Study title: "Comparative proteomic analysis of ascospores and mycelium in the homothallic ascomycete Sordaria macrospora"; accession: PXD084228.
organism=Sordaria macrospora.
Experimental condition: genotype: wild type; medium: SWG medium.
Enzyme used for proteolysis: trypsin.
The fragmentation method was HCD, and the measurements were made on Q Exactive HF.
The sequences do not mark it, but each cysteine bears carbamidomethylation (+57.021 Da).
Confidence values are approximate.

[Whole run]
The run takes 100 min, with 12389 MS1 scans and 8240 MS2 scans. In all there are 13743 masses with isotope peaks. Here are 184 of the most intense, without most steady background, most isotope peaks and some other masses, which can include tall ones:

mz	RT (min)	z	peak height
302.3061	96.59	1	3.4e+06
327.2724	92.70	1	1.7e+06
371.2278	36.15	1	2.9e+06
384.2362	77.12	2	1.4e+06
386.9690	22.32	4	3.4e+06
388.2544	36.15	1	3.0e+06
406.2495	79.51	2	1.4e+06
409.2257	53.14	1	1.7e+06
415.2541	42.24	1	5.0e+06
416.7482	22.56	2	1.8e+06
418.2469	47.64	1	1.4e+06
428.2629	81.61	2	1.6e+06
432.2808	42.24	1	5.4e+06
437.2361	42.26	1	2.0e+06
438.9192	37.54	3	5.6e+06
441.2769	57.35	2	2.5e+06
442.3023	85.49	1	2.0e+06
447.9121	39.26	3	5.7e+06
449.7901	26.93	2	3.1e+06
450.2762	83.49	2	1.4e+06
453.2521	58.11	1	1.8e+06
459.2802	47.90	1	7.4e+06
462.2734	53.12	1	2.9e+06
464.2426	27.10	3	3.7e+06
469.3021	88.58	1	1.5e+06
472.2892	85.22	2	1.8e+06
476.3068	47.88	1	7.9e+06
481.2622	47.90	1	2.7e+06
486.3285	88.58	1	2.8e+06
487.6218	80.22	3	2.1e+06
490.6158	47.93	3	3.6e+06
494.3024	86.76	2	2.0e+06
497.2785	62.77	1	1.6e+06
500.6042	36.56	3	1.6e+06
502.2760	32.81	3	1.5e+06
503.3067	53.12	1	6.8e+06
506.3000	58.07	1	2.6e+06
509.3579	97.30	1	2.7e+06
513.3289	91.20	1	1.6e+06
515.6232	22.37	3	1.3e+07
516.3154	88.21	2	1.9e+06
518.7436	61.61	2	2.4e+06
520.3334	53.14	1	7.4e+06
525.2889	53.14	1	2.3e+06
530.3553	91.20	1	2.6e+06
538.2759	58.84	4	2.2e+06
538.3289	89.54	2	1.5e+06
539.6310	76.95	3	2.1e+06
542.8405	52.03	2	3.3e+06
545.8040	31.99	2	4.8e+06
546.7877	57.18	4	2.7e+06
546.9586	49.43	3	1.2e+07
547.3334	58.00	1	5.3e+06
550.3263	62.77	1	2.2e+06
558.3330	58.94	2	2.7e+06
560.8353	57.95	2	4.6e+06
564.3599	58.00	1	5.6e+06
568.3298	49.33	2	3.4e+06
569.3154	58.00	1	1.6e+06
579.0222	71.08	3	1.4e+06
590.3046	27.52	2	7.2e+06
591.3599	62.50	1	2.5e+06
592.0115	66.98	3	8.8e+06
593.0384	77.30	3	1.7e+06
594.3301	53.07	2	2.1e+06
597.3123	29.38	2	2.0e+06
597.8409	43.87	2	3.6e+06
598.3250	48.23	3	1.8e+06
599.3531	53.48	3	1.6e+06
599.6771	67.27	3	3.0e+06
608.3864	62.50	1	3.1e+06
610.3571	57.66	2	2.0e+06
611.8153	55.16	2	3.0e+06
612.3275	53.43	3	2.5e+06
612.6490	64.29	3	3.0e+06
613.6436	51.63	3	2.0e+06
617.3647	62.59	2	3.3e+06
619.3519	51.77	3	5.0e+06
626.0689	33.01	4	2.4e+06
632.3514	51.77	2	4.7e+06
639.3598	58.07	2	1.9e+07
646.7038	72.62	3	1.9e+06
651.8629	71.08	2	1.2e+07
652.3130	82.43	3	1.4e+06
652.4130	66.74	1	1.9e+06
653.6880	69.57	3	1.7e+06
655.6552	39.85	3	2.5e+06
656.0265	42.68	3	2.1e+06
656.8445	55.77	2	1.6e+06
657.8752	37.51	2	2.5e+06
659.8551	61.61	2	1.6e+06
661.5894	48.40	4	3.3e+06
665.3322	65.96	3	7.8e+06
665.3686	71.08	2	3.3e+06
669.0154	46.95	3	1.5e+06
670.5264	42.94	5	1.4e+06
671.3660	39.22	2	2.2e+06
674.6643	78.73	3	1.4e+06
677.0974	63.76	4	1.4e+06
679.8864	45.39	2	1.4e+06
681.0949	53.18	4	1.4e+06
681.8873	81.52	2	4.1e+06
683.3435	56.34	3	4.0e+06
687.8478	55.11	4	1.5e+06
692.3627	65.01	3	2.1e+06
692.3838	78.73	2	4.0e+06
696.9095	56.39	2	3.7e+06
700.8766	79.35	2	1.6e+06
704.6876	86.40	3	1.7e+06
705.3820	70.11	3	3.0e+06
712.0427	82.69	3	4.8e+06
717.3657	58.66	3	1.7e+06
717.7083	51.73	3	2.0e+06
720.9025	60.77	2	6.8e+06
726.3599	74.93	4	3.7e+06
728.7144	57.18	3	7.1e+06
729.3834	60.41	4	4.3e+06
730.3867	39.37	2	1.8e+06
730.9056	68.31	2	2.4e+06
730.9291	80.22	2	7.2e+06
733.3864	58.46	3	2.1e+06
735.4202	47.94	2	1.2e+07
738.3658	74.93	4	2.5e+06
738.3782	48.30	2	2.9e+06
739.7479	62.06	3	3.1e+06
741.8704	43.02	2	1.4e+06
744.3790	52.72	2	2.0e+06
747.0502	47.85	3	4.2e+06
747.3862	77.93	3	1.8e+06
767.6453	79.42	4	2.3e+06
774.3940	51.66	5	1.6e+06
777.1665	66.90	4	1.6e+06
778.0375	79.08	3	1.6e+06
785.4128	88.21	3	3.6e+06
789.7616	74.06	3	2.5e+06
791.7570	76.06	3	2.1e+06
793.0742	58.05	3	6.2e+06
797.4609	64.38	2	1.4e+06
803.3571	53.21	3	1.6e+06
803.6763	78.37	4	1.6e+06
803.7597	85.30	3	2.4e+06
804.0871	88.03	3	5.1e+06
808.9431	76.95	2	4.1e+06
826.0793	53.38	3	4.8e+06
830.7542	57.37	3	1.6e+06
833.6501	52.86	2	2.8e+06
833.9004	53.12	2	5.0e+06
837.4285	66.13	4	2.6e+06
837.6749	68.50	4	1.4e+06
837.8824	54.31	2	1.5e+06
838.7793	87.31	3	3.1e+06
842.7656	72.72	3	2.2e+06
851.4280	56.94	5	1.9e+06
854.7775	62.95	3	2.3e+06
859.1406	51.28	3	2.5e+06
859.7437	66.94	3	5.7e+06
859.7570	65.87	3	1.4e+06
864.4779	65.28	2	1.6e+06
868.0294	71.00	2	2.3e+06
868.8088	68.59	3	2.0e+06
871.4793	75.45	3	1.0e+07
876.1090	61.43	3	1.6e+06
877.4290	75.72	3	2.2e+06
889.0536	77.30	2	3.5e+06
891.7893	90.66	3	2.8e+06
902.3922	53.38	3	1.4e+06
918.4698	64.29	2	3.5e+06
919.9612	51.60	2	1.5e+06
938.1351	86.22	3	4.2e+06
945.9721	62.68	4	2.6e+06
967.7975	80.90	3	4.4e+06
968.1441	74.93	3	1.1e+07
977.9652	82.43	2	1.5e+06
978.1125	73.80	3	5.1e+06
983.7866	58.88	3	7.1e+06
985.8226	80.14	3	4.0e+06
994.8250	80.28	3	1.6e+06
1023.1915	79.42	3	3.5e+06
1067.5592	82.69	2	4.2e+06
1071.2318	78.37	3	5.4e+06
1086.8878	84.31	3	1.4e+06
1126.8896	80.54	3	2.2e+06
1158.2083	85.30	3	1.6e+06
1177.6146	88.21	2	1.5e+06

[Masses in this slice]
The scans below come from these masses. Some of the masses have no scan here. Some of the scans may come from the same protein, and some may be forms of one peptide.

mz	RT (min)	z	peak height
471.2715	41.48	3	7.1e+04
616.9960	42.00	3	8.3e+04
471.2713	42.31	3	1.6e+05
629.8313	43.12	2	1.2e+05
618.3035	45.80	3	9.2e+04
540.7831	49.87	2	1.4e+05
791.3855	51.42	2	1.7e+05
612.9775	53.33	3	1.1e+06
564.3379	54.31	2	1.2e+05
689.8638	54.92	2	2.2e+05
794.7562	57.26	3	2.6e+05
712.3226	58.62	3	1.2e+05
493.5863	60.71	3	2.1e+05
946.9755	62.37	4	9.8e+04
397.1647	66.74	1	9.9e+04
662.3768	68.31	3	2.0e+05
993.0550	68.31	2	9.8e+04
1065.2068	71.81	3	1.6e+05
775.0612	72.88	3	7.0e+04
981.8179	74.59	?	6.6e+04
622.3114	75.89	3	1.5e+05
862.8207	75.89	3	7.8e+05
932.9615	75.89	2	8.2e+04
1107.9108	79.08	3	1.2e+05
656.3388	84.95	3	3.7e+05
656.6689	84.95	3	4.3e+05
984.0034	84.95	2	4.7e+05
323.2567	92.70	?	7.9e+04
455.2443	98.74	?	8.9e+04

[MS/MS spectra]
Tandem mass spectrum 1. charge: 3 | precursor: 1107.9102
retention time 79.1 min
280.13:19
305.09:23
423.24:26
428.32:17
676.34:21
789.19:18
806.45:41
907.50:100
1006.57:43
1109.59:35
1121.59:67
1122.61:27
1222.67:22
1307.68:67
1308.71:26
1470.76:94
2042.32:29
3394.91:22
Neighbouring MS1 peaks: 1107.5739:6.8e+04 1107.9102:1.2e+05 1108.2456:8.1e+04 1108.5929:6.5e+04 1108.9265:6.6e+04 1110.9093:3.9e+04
Rank 1: SEVN[Deamidated]GRPLAALLANDGATVYSVDVTGVQVFTR via the M+1 peak, probable
Protein: Methylenetetrahydrofolate dehydrogenase [NAD(+)] (SMACR_00239, A0A8S9A912)
Labelled peaks: {"423.24": "y3", "806.45": "y7", "907.50": "y8", "1006.57": "y9", "1109.59": "b11", "1121.59": "y10", "1222.67": "b12", "1307.68": "y12", "1470.76": "y13"}

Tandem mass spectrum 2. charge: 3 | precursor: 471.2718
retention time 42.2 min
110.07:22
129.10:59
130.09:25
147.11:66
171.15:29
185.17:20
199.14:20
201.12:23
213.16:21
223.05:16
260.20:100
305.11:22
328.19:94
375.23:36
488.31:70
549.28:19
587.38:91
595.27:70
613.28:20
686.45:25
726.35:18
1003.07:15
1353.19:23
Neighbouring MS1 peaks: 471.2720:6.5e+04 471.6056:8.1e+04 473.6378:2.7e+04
Rank 1: M[Oxidation]GHLGTIVVLDIK, secure
Protein: Eukaryotic translation initiation factor 3 subunit I (TIF34, A0A8S9A240)
Labelled peaks: {"110.07": "imm(H)", "129.10": "y1-H2O", "130.09": "y1-NH3", "147.11": "y1", "171.15": "int(VV-CO)", "185.17": "int(IV-CO)", "199.14": "int(VV)", "213.16": "int(IV)", "260.20": "y2", "328.19": "int(VLD)", "375.23": "y3", "488.31": "y4", "549.28": "b6-CH4SO", "587.38": "y5", "595.27": "b6-H2O", "613.28": "b6", "686.45": "y6"}

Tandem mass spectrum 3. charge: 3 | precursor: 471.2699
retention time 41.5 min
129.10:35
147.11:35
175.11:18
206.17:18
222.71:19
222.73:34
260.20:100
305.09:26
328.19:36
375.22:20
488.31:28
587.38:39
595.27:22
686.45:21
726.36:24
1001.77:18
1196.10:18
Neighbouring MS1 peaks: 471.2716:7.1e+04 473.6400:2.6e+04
The same precursor as scan 2. Shared peaks include scan 2's y1, y2, y3, y4, y5 and y6.
Rank 1: M[Oxidation]GHLGTIVVLDIK, secure
Protein: Eukaryotic translation initiation factor 3 subunit I (TIF34, A0A8S9A240)
Labelled peaks: {"129.10": "y1-H2O", "147.11": "y1", "260.20": "y2", "328.19": "int(VLD)", "375.22": "y3", "488.31": "y4", "587.38": "y5", "595.27": "b6-H2O", "686.45": "y6", "726.36": "b7"}

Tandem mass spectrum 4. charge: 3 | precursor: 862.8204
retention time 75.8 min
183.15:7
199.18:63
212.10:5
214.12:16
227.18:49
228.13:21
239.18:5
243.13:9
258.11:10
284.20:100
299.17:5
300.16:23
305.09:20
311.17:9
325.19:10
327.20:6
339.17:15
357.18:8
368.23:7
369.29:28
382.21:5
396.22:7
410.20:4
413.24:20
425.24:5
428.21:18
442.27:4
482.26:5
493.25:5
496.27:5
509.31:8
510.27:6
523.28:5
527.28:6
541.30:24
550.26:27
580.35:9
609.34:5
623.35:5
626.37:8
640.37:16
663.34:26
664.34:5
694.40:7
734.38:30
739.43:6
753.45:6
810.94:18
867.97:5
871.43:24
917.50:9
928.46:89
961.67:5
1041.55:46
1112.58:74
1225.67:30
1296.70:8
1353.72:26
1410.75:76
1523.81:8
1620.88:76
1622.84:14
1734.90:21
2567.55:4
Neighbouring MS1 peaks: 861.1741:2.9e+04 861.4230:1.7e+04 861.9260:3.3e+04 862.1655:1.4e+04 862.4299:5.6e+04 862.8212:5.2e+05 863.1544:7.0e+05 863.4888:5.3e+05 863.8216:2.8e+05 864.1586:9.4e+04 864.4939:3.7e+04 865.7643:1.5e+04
Rank 1: ILGLEGAVVNPLGGAIALGHALGSSGSR, secure
Protein: acetyl-CoA C-acetyltransferase (SMACR_04779, A0A8S9A127)
Labelled peaks: {"199.18": "a2", "212.10": "int(NP)", "214.12": "int(VN)", "227.18": "b2", "228.13": "int(GAV)", "243.13": "int(LE)", "258.11": "int(EGA)", "284.20": "b3", "299.17": "int(LGGA)", "300.16": "int(GLE)", "311.17": "int(VNP)", "325.19": "int(NPL)", "327.20": "int(GAVV)", "357.18": "int(GLEG)", "382.21": "int(NPLG)", "396.22": "int(PLGGA)", "413.24": "int(LGLE)", "509.31": "int(PLGGAI)", "550.26": "y6", "663.34": "y7", "734.38": "y8", "753.45": "b8", "810.94": "y18(2+)", "867.97": "y19(2+)", "871.43": "y9", "917.50": "y20(2+)", "928.46": "y10", "1041.55": "y11", "1112.58": "y12", "1225.67": "y13", "1296.70": "y14", "1353.72": "y15", "1410.75": "y16", "1523.81": "y17", "1620.88": "y18", "1734.90": "y19"}

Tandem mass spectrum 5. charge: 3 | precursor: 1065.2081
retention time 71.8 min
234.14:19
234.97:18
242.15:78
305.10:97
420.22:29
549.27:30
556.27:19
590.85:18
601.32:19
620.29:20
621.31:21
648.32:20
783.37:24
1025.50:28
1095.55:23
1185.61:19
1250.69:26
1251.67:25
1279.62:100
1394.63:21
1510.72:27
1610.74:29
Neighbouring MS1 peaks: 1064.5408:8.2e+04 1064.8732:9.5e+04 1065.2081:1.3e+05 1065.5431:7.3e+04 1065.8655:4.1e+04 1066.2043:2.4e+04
Rank 1: IQGPDASKPTLAAFLATDDPSALQYAEWSK via the M+2 peak, probable
Protein: Methylenetetrahydrofolate dehydrogenase [NAD(+)] (SMACR_00239, A0A8S9A912)
Labelled peaks: {"234.14": "y2", "242.15": "b2", "420.22": "y3", "549.27": "y4", "620.29": "y5", "783.37": "y6", "1095.55": "y9", "1250.69": "b13", "1279.62": "y11", "1394.63": "y12", "1610.74": "y14"}

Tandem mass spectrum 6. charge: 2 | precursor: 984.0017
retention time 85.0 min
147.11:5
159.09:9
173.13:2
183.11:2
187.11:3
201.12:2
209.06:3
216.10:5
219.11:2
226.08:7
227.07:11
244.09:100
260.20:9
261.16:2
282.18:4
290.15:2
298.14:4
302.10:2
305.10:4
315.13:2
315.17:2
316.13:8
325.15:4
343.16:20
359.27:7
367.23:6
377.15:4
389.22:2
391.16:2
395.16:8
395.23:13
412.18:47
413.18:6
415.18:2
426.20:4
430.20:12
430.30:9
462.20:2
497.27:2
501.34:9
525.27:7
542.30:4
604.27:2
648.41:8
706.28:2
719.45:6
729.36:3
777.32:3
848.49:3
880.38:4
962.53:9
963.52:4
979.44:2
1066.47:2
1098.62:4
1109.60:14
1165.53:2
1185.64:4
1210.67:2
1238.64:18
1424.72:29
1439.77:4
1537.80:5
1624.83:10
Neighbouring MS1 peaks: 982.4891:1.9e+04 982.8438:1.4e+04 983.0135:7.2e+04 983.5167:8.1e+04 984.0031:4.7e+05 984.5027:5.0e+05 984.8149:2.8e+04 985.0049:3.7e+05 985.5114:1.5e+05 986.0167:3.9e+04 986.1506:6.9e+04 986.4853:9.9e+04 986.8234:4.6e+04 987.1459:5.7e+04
Rank 1: DQVSIWEFNEAFAAVIK, secure
Protein: acetyl-CoA C-acetyltransferase (SMACR_04779, A0A8S9A127)
Labelled peaks: {"147.11": "y1", "159.09": "imm(W)", "173.13": "int(SI-CO)", "183.11": "int(SI-H2O)", "187.11": "int(VS)", "201.12": "int(SI)", "216.10": "a2", "219.11": "int(AF)", "226.08": "b2-H2O", "227.07": "b2-NH3", "244.09": "b2", "260.20": "y2", "290.15": "int(AFA)", "315.13": "int(NEA)", "315.17": "a3", "316.13": "int(WE)", "325.15": "b3-H2O", "343.16": "b3", "359.27": "y3", "389.22": "int(FAAV)", "391.16": "int(EFN)", "412.18": "b4-H2O", "430.20": "b4", "430.30": "y4", "462.20": "int(FNEA)", "501.34": "y5", "525.27": "b5-H2O", "648.41": "y6", "719.45": "y7", "729.36": "b6", "848.49": "y8", "962.53": "y9", "1109.60": "y10", "1238.64": "y11", "1424.72": "y12", "1537.80": "y13", "1624.83": "y14"}

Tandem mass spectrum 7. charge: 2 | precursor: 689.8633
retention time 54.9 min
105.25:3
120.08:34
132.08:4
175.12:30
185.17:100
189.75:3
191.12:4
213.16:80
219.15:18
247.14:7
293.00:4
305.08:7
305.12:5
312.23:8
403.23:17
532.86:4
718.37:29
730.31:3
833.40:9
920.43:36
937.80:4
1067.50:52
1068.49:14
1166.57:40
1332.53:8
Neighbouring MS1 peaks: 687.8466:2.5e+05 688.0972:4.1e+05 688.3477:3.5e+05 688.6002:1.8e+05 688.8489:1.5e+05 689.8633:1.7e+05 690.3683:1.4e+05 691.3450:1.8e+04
Rank 1: VIVFSDSLDIDR, secure
Protein: nicotinate phosphoribosyltransferase (SMACR_01330, A0A8S8ZW58)
Labelled peaks: {"120.08": "imm(F)", "175.12": "y1", "185.17": "a2", "213.16": "b2", "312.23": "b3", "403.23": "y3", "718.37": "y6", "833.40": "y7", "920.43": "y8", "1067.50": "y9", "1166.57": "y10"}

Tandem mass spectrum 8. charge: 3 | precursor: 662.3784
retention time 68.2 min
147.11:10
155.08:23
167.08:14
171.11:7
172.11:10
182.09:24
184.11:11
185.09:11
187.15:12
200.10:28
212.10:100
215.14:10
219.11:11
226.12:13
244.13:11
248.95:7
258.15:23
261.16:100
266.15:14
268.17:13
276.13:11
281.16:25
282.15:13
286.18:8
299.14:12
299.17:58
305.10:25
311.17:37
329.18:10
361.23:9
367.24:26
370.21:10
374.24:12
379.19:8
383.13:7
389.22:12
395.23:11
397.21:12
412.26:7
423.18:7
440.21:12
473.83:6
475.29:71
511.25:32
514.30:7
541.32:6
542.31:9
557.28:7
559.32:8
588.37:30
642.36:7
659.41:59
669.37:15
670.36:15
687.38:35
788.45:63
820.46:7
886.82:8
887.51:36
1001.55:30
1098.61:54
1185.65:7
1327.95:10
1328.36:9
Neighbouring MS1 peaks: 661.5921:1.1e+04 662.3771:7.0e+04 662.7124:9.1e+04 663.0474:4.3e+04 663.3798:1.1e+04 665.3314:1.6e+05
Rank 1: QAVIFAGLSPNVEAITINK, secure
Protein: acetyl-CoA C-acetyltransferase (SMACR_04779, A0A8S9A127)
Labelled peaks: {"147.11": "y1", "167.08": "int(SP-H2O)", "171.11": "int(AV)", "172.11": "a2", "182.09": "b2-H2O", "184.11": "int(PN-CO)", "185.09": "int(SP)", "187.15": "int(IT-CO)", "200.10": "b2", "212.10": "int(PN)", "215.14": "int(IT)", "219.11": "int(FA)", "244.13": "y2-NH3", "258.15": "int(GLS)", "261.16": "y2", "276.13": "int(FAG)", "281.16": "b3-H2O", "282.15": "b3-NH3", "286.18": "y5-NH3(2+)", "299.14": "int(SPN)", "299.17": "b3", "311.17": "int(PNV)", "329.18": "int(TIN)", "374.24": "y3", "389.22": "int(IFAG)", "395.23": "b4-NH3", "412.26": "b4", "440.21": "int(PNVE)", "475.29": "y4", "511.25": "int(PNVEA)", "541.32": "b5-H2O", "542.31": "b5-NH3", "559.32": "b5", "588.37": "y5", "659.41": "y6", "669.37": "b7-H2O", "670.36": "b7-NH3", "687.38": "b7", "788.45": "y7", "887.51": "b9", "1001.55": "y9", "1098.61": "b11", "1185.65": "y11"}

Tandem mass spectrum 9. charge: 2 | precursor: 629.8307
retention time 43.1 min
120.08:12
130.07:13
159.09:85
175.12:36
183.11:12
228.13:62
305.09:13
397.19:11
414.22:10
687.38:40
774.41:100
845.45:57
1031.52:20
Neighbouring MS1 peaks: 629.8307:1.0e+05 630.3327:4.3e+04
Rank 1: LNWASGGGLIDR, probable
Protein: RRM domain-containing protein (SMACR_01453, A0A8S8ZVD5)
Labelled peaks: {"159.09": "imm(W)", "175.12": "y1", "228.13": "b2", "397.19": "b3-NH3", "414.22": "b3", "687.38": "y7", "774.41": "y8", "845.45": "y9", "1031.52": "y10"}

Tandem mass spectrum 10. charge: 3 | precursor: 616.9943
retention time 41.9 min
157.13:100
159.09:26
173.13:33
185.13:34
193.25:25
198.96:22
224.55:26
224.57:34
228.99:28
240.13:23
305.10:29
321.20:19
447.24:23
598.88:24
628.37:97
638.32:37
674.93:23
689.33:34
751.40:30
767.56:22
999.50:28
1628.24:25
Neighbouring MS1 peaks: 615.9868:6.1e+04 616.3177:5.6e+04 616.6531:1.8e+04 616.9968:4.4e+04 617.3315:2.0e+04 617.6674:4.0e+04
Rank 1: unknown

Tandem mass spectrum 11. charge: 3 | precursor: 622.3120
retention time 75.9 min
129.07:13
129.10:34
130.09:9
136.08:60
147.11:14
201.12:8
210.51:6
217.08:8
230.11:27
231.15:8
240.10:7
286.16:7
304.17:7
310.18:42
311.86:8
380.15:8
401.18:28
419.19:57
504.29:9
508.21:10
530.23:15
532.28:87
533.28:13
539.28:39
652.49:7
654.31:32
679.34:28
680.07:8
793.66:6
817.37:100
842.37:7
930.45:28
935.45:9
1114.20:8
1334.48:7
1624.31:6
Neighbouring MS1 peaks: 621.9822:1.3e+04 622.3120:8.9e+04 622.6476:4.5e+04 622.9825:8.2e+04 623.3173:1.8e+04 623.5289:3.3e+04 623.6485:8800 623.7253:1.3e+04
Rank 1: [Formyl]-FKDIFQQIYDTQYK, probable
Protein: Isocitrate dehydrogenase [NADP] (SMACR_06282, A0A8S8ZWI8)
Labelled peaks: {"129.10": "y1-H2O", "130.09": "y1-NH3", "136.08": "imm(Y)", "147.11": "y1", "217.08": "int(DT)", "230.11": "int(TQ)", "286.16": "b2-H2O", "304.17": "b2", "310.18": "y2", "380.15": "int(YDT)", "401.18": "b3-H2O", "419.19": "b3", "508.21": "int(YDTQ)", "532.28": "b4", "533.28": "int(QQIY)", "539.28": "y4", "654.31": "y5", "679.34": "b5", "817.37": "y6", "930.45": "y7", "935.45": "b7"}

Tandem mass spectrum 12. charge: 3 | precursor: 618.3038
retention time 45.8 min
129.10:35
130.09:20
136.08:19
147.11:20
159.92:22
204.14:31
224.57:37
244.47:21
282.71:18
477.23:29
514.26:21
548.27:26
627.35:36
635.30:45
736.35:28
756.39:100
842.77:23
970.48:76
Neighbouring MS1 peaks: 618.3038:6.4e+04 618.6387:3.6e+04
Rank 1: DRELIEVDFTSAASDGK, secure
Protein: Metallo-beta-lactamase domain-containing protein (SMACR_07719, A0A8S8ZB48)
Labelled peaks: {"129.10": "y1-H2O", "130.09": "y1-NH3", "147.11": "y1", "204.14": "y2", "477.23": "y5", "514.26": "b4", "548.27": "y6", "627.35": "b5", "635.30": "y7", "736.35": "y8", "756.39": "b6", "970.48": "b8"}

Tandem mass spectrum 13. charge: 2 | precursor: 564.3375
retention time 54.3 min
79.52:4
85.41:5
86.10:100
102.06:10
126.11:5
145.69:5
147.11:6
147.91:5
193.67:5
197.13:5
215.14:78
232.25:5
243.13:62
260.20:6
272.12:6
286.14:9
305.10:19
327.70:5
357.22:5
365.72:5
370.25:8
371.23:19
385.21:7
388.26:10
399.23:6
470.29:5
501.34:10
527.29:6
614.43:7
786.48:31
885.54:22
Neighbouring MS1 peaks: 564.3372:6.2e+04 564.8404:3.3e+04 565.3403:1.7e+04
Rank 1: LEVGDIIQIK, secure
Protein: UFD1 protein (SMACR_04187, A0A8S8ZMT4)
Labelled peaks: {"86.10": "imm(L/I)", "102.06": "imm(E)", "147.11": "y1", "215.14": "a2", "243.13": "b2", "260.20": "y2", "272.12": "int(VGD)", "286.14": "int(EVG)", "370.25": "y3-H2O", "371.23": "y3-NH3", "385.21": "int(VGDI)", "388.26": "y3", "399.23": "b4", "501.34": "y4", "614.43": "y5", "786.48": "y7", "885.54": "y8"}

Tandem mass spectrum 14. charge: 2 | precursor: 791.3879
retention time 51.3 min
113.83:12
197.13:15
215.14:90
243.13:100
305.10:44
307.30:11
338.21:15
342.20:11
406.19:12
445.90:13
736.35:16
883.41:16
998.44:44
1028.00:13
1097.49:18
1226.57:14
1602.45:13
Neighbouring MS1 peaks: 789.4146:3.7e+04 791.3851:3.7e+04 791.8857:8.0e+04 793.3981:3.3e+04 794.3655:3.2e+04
Rank 1: ELIEVDFTSAASDGK, secure
Protein: Metallo-beta-lactamase domain-containing protein (SMACR_07719, A0A8S8ZB48)
Labelled peaks: {"215.14": "a2", "243.13": "b2", "338.21": "b3-H2O", "342.20": "int(IEV)", "406.19": "y4", "736.35": "y8", "883.41": "y9", "998.44": "y10", "1097.49": "y11", "1226.57": "y12"}

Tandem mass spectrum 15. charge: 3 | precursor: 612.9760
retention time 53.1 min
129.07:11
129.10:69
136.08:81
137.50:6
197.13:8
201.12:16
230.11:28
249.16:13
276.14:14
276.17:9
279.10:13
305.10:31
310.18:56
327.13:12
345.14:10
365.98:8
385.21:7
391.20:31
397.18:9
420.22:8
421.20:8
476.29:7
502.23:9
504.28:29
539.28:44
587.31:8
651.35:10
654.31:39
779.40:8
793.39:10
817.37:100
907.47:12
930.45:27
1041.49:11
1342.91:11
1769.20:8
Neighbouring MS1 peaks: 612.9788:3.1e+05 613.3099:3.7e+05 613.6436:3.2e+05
Compared with scan 11, this peptide measures about 28.01 Da lighter. The peaks in common include scan 11's y2, y4, y5, y6 and y7. Shifted by that mass: that scan's b3 to 391.20, b4 to 504.28.
Rank 1: FKDIFQQIYDTQYK, secure
Protein: Isocitrate dehydrogenase [NADP] (SMACR_06282, A0A8S8ZWI8)
Labelled peaks: {"129.10": "y1-H2O", "136.08": "imm(Y)", "230.11": "int(TQ)", "276.14": "int(FQ)", "276.17": "b2", "279.10": "int(YD)", "310.18": "y2", "327.13": "int(DTQ-H2O)", "345.14": "int(DTQ)", "391.20": "b3", "420.22": "y3-H2O", "421.20": "y3-NH3", "504.28": "b4", "539.28": "y4", "651.35": "b5", "654.31": "y5", "779.40": "b6", "817.37": "y6", "907.47": "b7", "930.45": "y7", "1041.49": "y8-NH3"}

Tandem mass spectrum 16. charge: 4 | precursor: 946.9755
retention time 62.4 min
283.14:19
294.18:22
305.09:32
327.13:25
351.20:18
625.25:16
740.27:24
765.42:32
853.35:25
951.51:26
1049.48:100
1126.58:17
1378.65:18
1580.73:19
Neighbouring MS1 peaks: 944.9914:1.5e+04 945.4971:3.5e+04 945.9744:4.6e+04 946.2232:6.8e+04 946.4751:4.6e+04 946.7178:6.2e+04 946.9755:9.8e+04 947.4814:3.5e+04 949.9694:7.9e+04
Rank 1: not identified

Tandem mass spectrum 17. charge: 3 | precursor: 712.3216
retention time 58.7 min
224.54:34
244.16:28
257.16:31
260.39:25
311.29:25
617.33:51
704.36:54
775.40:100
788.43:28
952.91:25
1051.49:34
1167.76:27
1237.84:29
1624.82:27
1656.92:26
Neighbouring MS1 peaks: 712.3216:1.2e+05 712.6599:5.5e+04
Rank 1: NSGNAGYCFIEFASAEAAQK, uncertain
Protein: RRM domain-containing protein (SMACR_01453, A0A8S8ZVD5), if the peptide is right
Labelled peaks: {"257.16": "y2-H2O", "617.33": "y6", "704.36": "y7", "775.40": "y8", "1051.49": "y10"}

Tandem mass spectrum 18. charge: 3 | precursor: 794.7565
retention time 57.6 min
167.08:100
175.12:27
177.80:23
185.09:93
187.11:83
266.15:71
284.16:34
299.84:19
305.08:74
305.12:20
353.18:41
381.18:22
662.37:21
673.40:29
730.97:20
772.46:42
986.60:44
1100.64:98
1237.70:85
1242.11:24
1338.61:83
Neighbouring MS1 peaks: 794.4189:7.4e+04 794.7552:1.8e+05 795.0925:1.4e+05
Rank 1: VDPSVSVM[Oxidation]VDVHNTLVNTAVIR via the M+1 peak, probable
Protein: short-chain 2-methylacyl-CoA dehydrogenase (SMACR_04665, A0A8S8ZVA9)
Labelled peaks: {"167.08": "int(PS-H2O)", "175.12": "y1", "185.09": "int(PS)", "187.11": "a2", "284.16": "a3", "381.18": "b4-H2O", "673.40": "y6", "772.46": "y7", "986.60": "y9", "1100.64": "y10", "1237.70": "y11"}

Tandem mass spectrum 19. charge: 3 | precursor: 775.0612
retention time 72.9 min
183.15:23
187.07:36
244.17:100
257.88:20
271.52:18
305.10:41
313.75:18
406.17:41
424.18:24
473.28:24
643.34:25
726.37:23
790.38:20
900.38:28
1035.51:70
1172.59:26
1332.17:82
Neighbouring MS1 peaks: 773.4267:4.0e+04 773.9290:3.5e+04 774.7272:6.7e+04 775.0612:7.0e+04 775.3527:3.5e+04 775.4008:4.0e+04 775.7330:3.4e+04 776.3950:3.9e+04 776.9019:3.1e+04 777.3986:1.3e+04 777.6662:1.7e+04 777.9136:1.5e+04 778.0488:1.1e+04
Rank 1: EGATTIYSLLTHGVFSGDAINR via the M+1 peak, uncertain
Protein: ribose-phosphate diphosphokinase (SMACR_02469, A0A8S8ZNB0), if the peptide is right
Labelled peaks: {"187.07": "b2", "473.28": "y4", "1035.51": "y10", "1172.59": "y11"}

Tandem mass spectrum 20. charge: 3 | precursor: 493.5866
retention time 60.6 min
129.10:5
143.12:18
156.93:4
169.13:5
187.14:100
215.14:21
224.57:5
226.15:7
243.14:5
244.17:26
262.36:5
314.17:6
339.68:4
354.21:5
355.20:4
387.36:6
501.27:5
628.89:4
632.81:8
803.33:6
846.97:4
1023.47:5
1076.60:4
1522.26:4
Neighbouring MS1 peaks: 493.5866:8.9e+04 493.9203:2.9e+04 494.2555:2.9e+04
Rank 1: no confident match

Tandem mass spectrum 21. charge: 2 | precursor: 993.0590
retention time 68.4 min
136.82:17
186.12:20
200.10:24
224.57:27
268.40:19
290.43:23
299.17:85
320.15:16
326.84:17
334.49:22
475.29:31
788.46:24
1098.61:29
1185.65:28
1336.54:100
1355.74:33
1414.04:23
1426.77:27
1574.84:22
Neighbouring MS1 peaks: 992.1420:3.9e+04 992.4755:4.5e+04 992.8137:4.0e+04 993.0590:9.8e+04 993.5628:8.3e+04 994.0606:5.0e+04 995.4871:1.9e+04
The same neutral mass as scan 8, at another charge and at about the same time. The peaks in common include that scan's b2, b3, b11, y4, y7 and y11.
Rank 1: QAVIFAGLSPNVEAITINK, probable
Protein: acetyl-CoA C-acetyltransferase (SMACR_04779, A0A8S9A127)
Labelled peaks: {"200.10": "b2", "299.17": "b3", "475.29": "y4", "788.46": "y7", "1098.61": "b11", "1185.65": "y11", "1355.74": "y13", "1426.77": "y14"}

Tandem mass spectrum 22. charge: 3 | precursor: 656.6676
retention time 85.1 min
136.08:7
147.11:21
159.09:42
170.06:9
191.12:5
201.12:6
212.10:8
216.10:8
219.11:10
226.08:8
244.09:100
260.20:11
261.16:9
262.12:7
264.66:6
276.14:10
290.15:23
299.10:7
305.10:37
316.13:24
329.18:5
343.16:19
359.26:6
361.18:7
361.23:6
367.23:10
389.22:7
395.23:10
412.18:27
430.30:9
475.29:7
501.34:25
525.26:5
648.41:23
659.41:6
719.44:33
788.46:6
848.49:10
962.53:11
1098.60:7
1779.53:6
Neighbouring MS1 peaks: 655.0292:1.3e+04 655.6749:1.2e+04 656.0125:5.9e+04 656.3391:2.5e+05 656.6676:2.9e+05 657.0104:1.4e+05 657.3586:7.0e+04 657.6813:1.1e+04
Rank 1: DQVSIWEFNEAFAAVIK via the M+1 peak, secure
Protein: acetyl-CoA C-acetyltransferase (SMACR_04779, A0A8S9A127)
Labelled peaks: {"147.11": "y1", "159.09": "imm(W)", "191.12": "int(AF-CO)", "201.12": "int(SI)", "216.10": "a2", "219.11": "int(AF)", "226.08": "b2-H2O", "244.09": "b2", "260.20": "y2", "262.12": "int(FN)", "290.15": "int(AFA)", "316.13": "int(WE)", "343.16": "b3", "359.26": "y3", "389.22": "int(FAAV)", "412.18": "b4-H2O", "430.30": "y4", "501.34": "y5", "525.26": "b5-H2O", "648.41": "y6", "719.44": "y7", "848.49": "y8", "962.53": "y9"}

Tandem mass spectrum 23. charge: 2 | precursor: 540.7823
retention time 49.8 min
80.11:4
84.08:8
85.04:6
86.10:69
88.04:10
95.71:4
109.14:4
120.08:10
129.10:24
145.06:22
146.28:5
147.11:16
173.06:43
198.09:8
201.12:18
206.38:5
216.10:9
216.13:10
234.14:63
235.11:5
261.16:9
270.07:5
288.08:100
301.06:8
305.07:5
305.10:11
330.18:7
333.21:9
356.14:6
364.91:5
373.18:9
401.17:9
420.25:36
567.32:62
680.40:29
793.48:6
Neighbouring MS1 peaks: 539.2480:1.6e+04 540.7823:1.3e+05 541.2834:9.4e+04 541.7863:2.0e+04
Rank 1: DGDLLFSVSK, secure
Protein: Eukaryotic translation initiation factor 3 subunit I (TIF34, A0A8S9A240)
Labelled peaks: {"84.08": "imm(K-NH3)", "86.10": "imm(L/I)", "88.04": "a1", "120.08": "imm(F)", "129.10": "y1-H2O", "145.06": "a2", "147.11": "y1", "173.06": "b2", "216.13": "y2-H2O", "234.14": "y2", "235.11": "int(FS)", "261.16": "int(LF)", "270.07": "b3-H2O", "288.08": "b3", "333.21": "y3", "373.18": "a4", "401.17": "b4", "420.25": "y4", "567.32": "y5", "680.40": "y6", "793.48": "y7"}

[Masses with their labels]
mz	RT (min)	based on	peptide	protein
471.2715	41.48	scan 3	M[Oxidation]GHLGTIVVLDIK	TIF34
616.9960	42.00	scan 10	unlabelled	-
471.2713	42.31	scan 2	M[Oxidation]GHLGTIVVLDIK	TIF34
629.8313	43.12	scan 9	LNWASGGGLIDR	RRM domain-containing protein (A0A8S8ZVD5)
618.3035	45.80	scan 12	DRELIEVDFTSAASDGK	Metallo-beta-lactamase domain-containing protein (A0A8S8ZB48)
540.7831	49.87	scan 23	DGDLLFSVSK	TIF34
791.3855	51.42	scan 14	ELIEVDFTSAASDGK	Metallo-beta-lactamase domain-containing protein (A0A8S8ZB48)
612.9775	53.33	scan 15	FKDIFQQIYDTQYK	Isocitrate dehydrogenase [NADP] (A0A8S8ZWI8)
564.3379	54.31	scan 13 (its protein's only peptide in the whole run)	LEVGDIIQIK	UFD1 protein (A0A8S8ZMT4) (rests on one peptide)
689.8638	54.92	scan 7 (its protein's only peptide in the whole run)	VIVFSDSLDIDR	nicotinate phosphoribosyltransferase (A0A8S8ZW58) (rests on one peptide)
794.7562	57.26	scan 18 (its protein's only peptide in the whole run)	VDPSVSVM[Oxidation]VDVHNTLVNTAVIR via the M+1 peak	short-chain 2-methylacyl-CoA dehydrogenase (A0A8S8ZVA9) (rests on one peptide)
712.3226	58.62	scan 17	NSGNAGYCFIEFASAEAAQK (uncertain)	RRM domain-containing protein (A0A8S8ZVD5), if the peptide is right
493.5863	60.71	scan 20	unlabelled	-
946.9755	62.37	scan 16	unlabelled	-
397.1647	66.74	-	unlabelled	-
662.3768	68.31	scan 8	QAVIFAGLSPNVEAITINK	acetyl-CoA C-acetyltransferase (A0A8S9A127)
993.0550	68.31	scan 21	QAVIFAGLSPNVEAITINK	acetyl-CoA C-acetyltransferase (A0A8S9A127)
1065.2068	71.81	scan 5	IQGPDASKPTLAAFLATDDPSALQYAEWSK via the M+2 peak	Methylenetetrahydrofolate dehydrogenase [NAD(+)] (A0A8S9A912)
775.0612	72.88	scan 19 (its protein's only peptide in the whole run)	EGATTIYSLLTHGVFSGDAINR via the M+1 peak (uncertain)	ribose-phosphate diphosphokinase (A0A8S8ZNB0), if the peptide is right (rests on one peptide)
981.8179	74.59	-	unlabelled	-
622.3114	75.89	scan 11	[Formyl]-FKDIFQQIYDTQYK	Isocitrate dehydrogenase [NADP] (A0A8S8ZWI8)
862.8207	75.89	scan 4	ILGLEGAVVNPLGGAIALGHALGSSGSR	acetyl-CoA C-acetyltransferase (A0A8S9A127)
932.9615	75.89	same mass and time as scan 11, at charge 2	[Formyl]-FKDIFQQIYDTQYK	Isocitrate dehydrogenase [NADP] (A0A8S8ZWI8)
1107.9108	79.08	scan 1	SEVN[Deamidated]GRPLAALLANDGATVYSVDVTGVQVFTR via the M+1 peak	Methylenetetrahydrofolate dehydrogenase [NAD(+)] (A0A8S9A912)
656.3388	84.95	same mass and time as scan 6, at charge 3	DQVSIWEFNEAFAAVIK	acetyl-CoA C-acetyltransferase (A0A8S9A127)
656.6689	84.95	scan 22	DQVSIWEFNEAFAAVIK via the M+1 peak	acetyl-CoA C-acetyltransferase (A0A8S9A127)
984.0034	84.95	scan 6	DQVSIWEFNEAFAAVIK	acetyl-CoA C-acetyltransferase (A0A8S9A127)
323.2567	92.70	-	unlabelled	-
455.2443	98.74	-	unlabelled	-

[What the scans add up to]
- Scans 1 and 5: 2 peptides of Methylenetetrahydrofolate dehydrogenase [NAD(+)] (SMACR_00239, A0A8S9A912). These scans cover residues 77-106 and 236-267 of its 386 residues.
- Scans 2, 3 and 23: 2 peptides of Eukaryotic translation initiation factor 3 subunit I (TIF34, A0A8S9A240). These scans cover residues 21-30 and 116-128 of its 347 residues.
- Scans 4, 6, 8, 21 and 22: 3 peptides of acetyl-CoA C-acetyltransferase (SMACR_04779, A0A8S9A127). These scans cover residues 102-120, 345-361 and 366-393 of its 430 residues.
- Scans 12 and 14: 2 peptides of Metallo-beta-lactamase domain-containing protein (SMACR_07719, A0A8S8ZB48). These scans cover residues 166-182 of its 399 residues.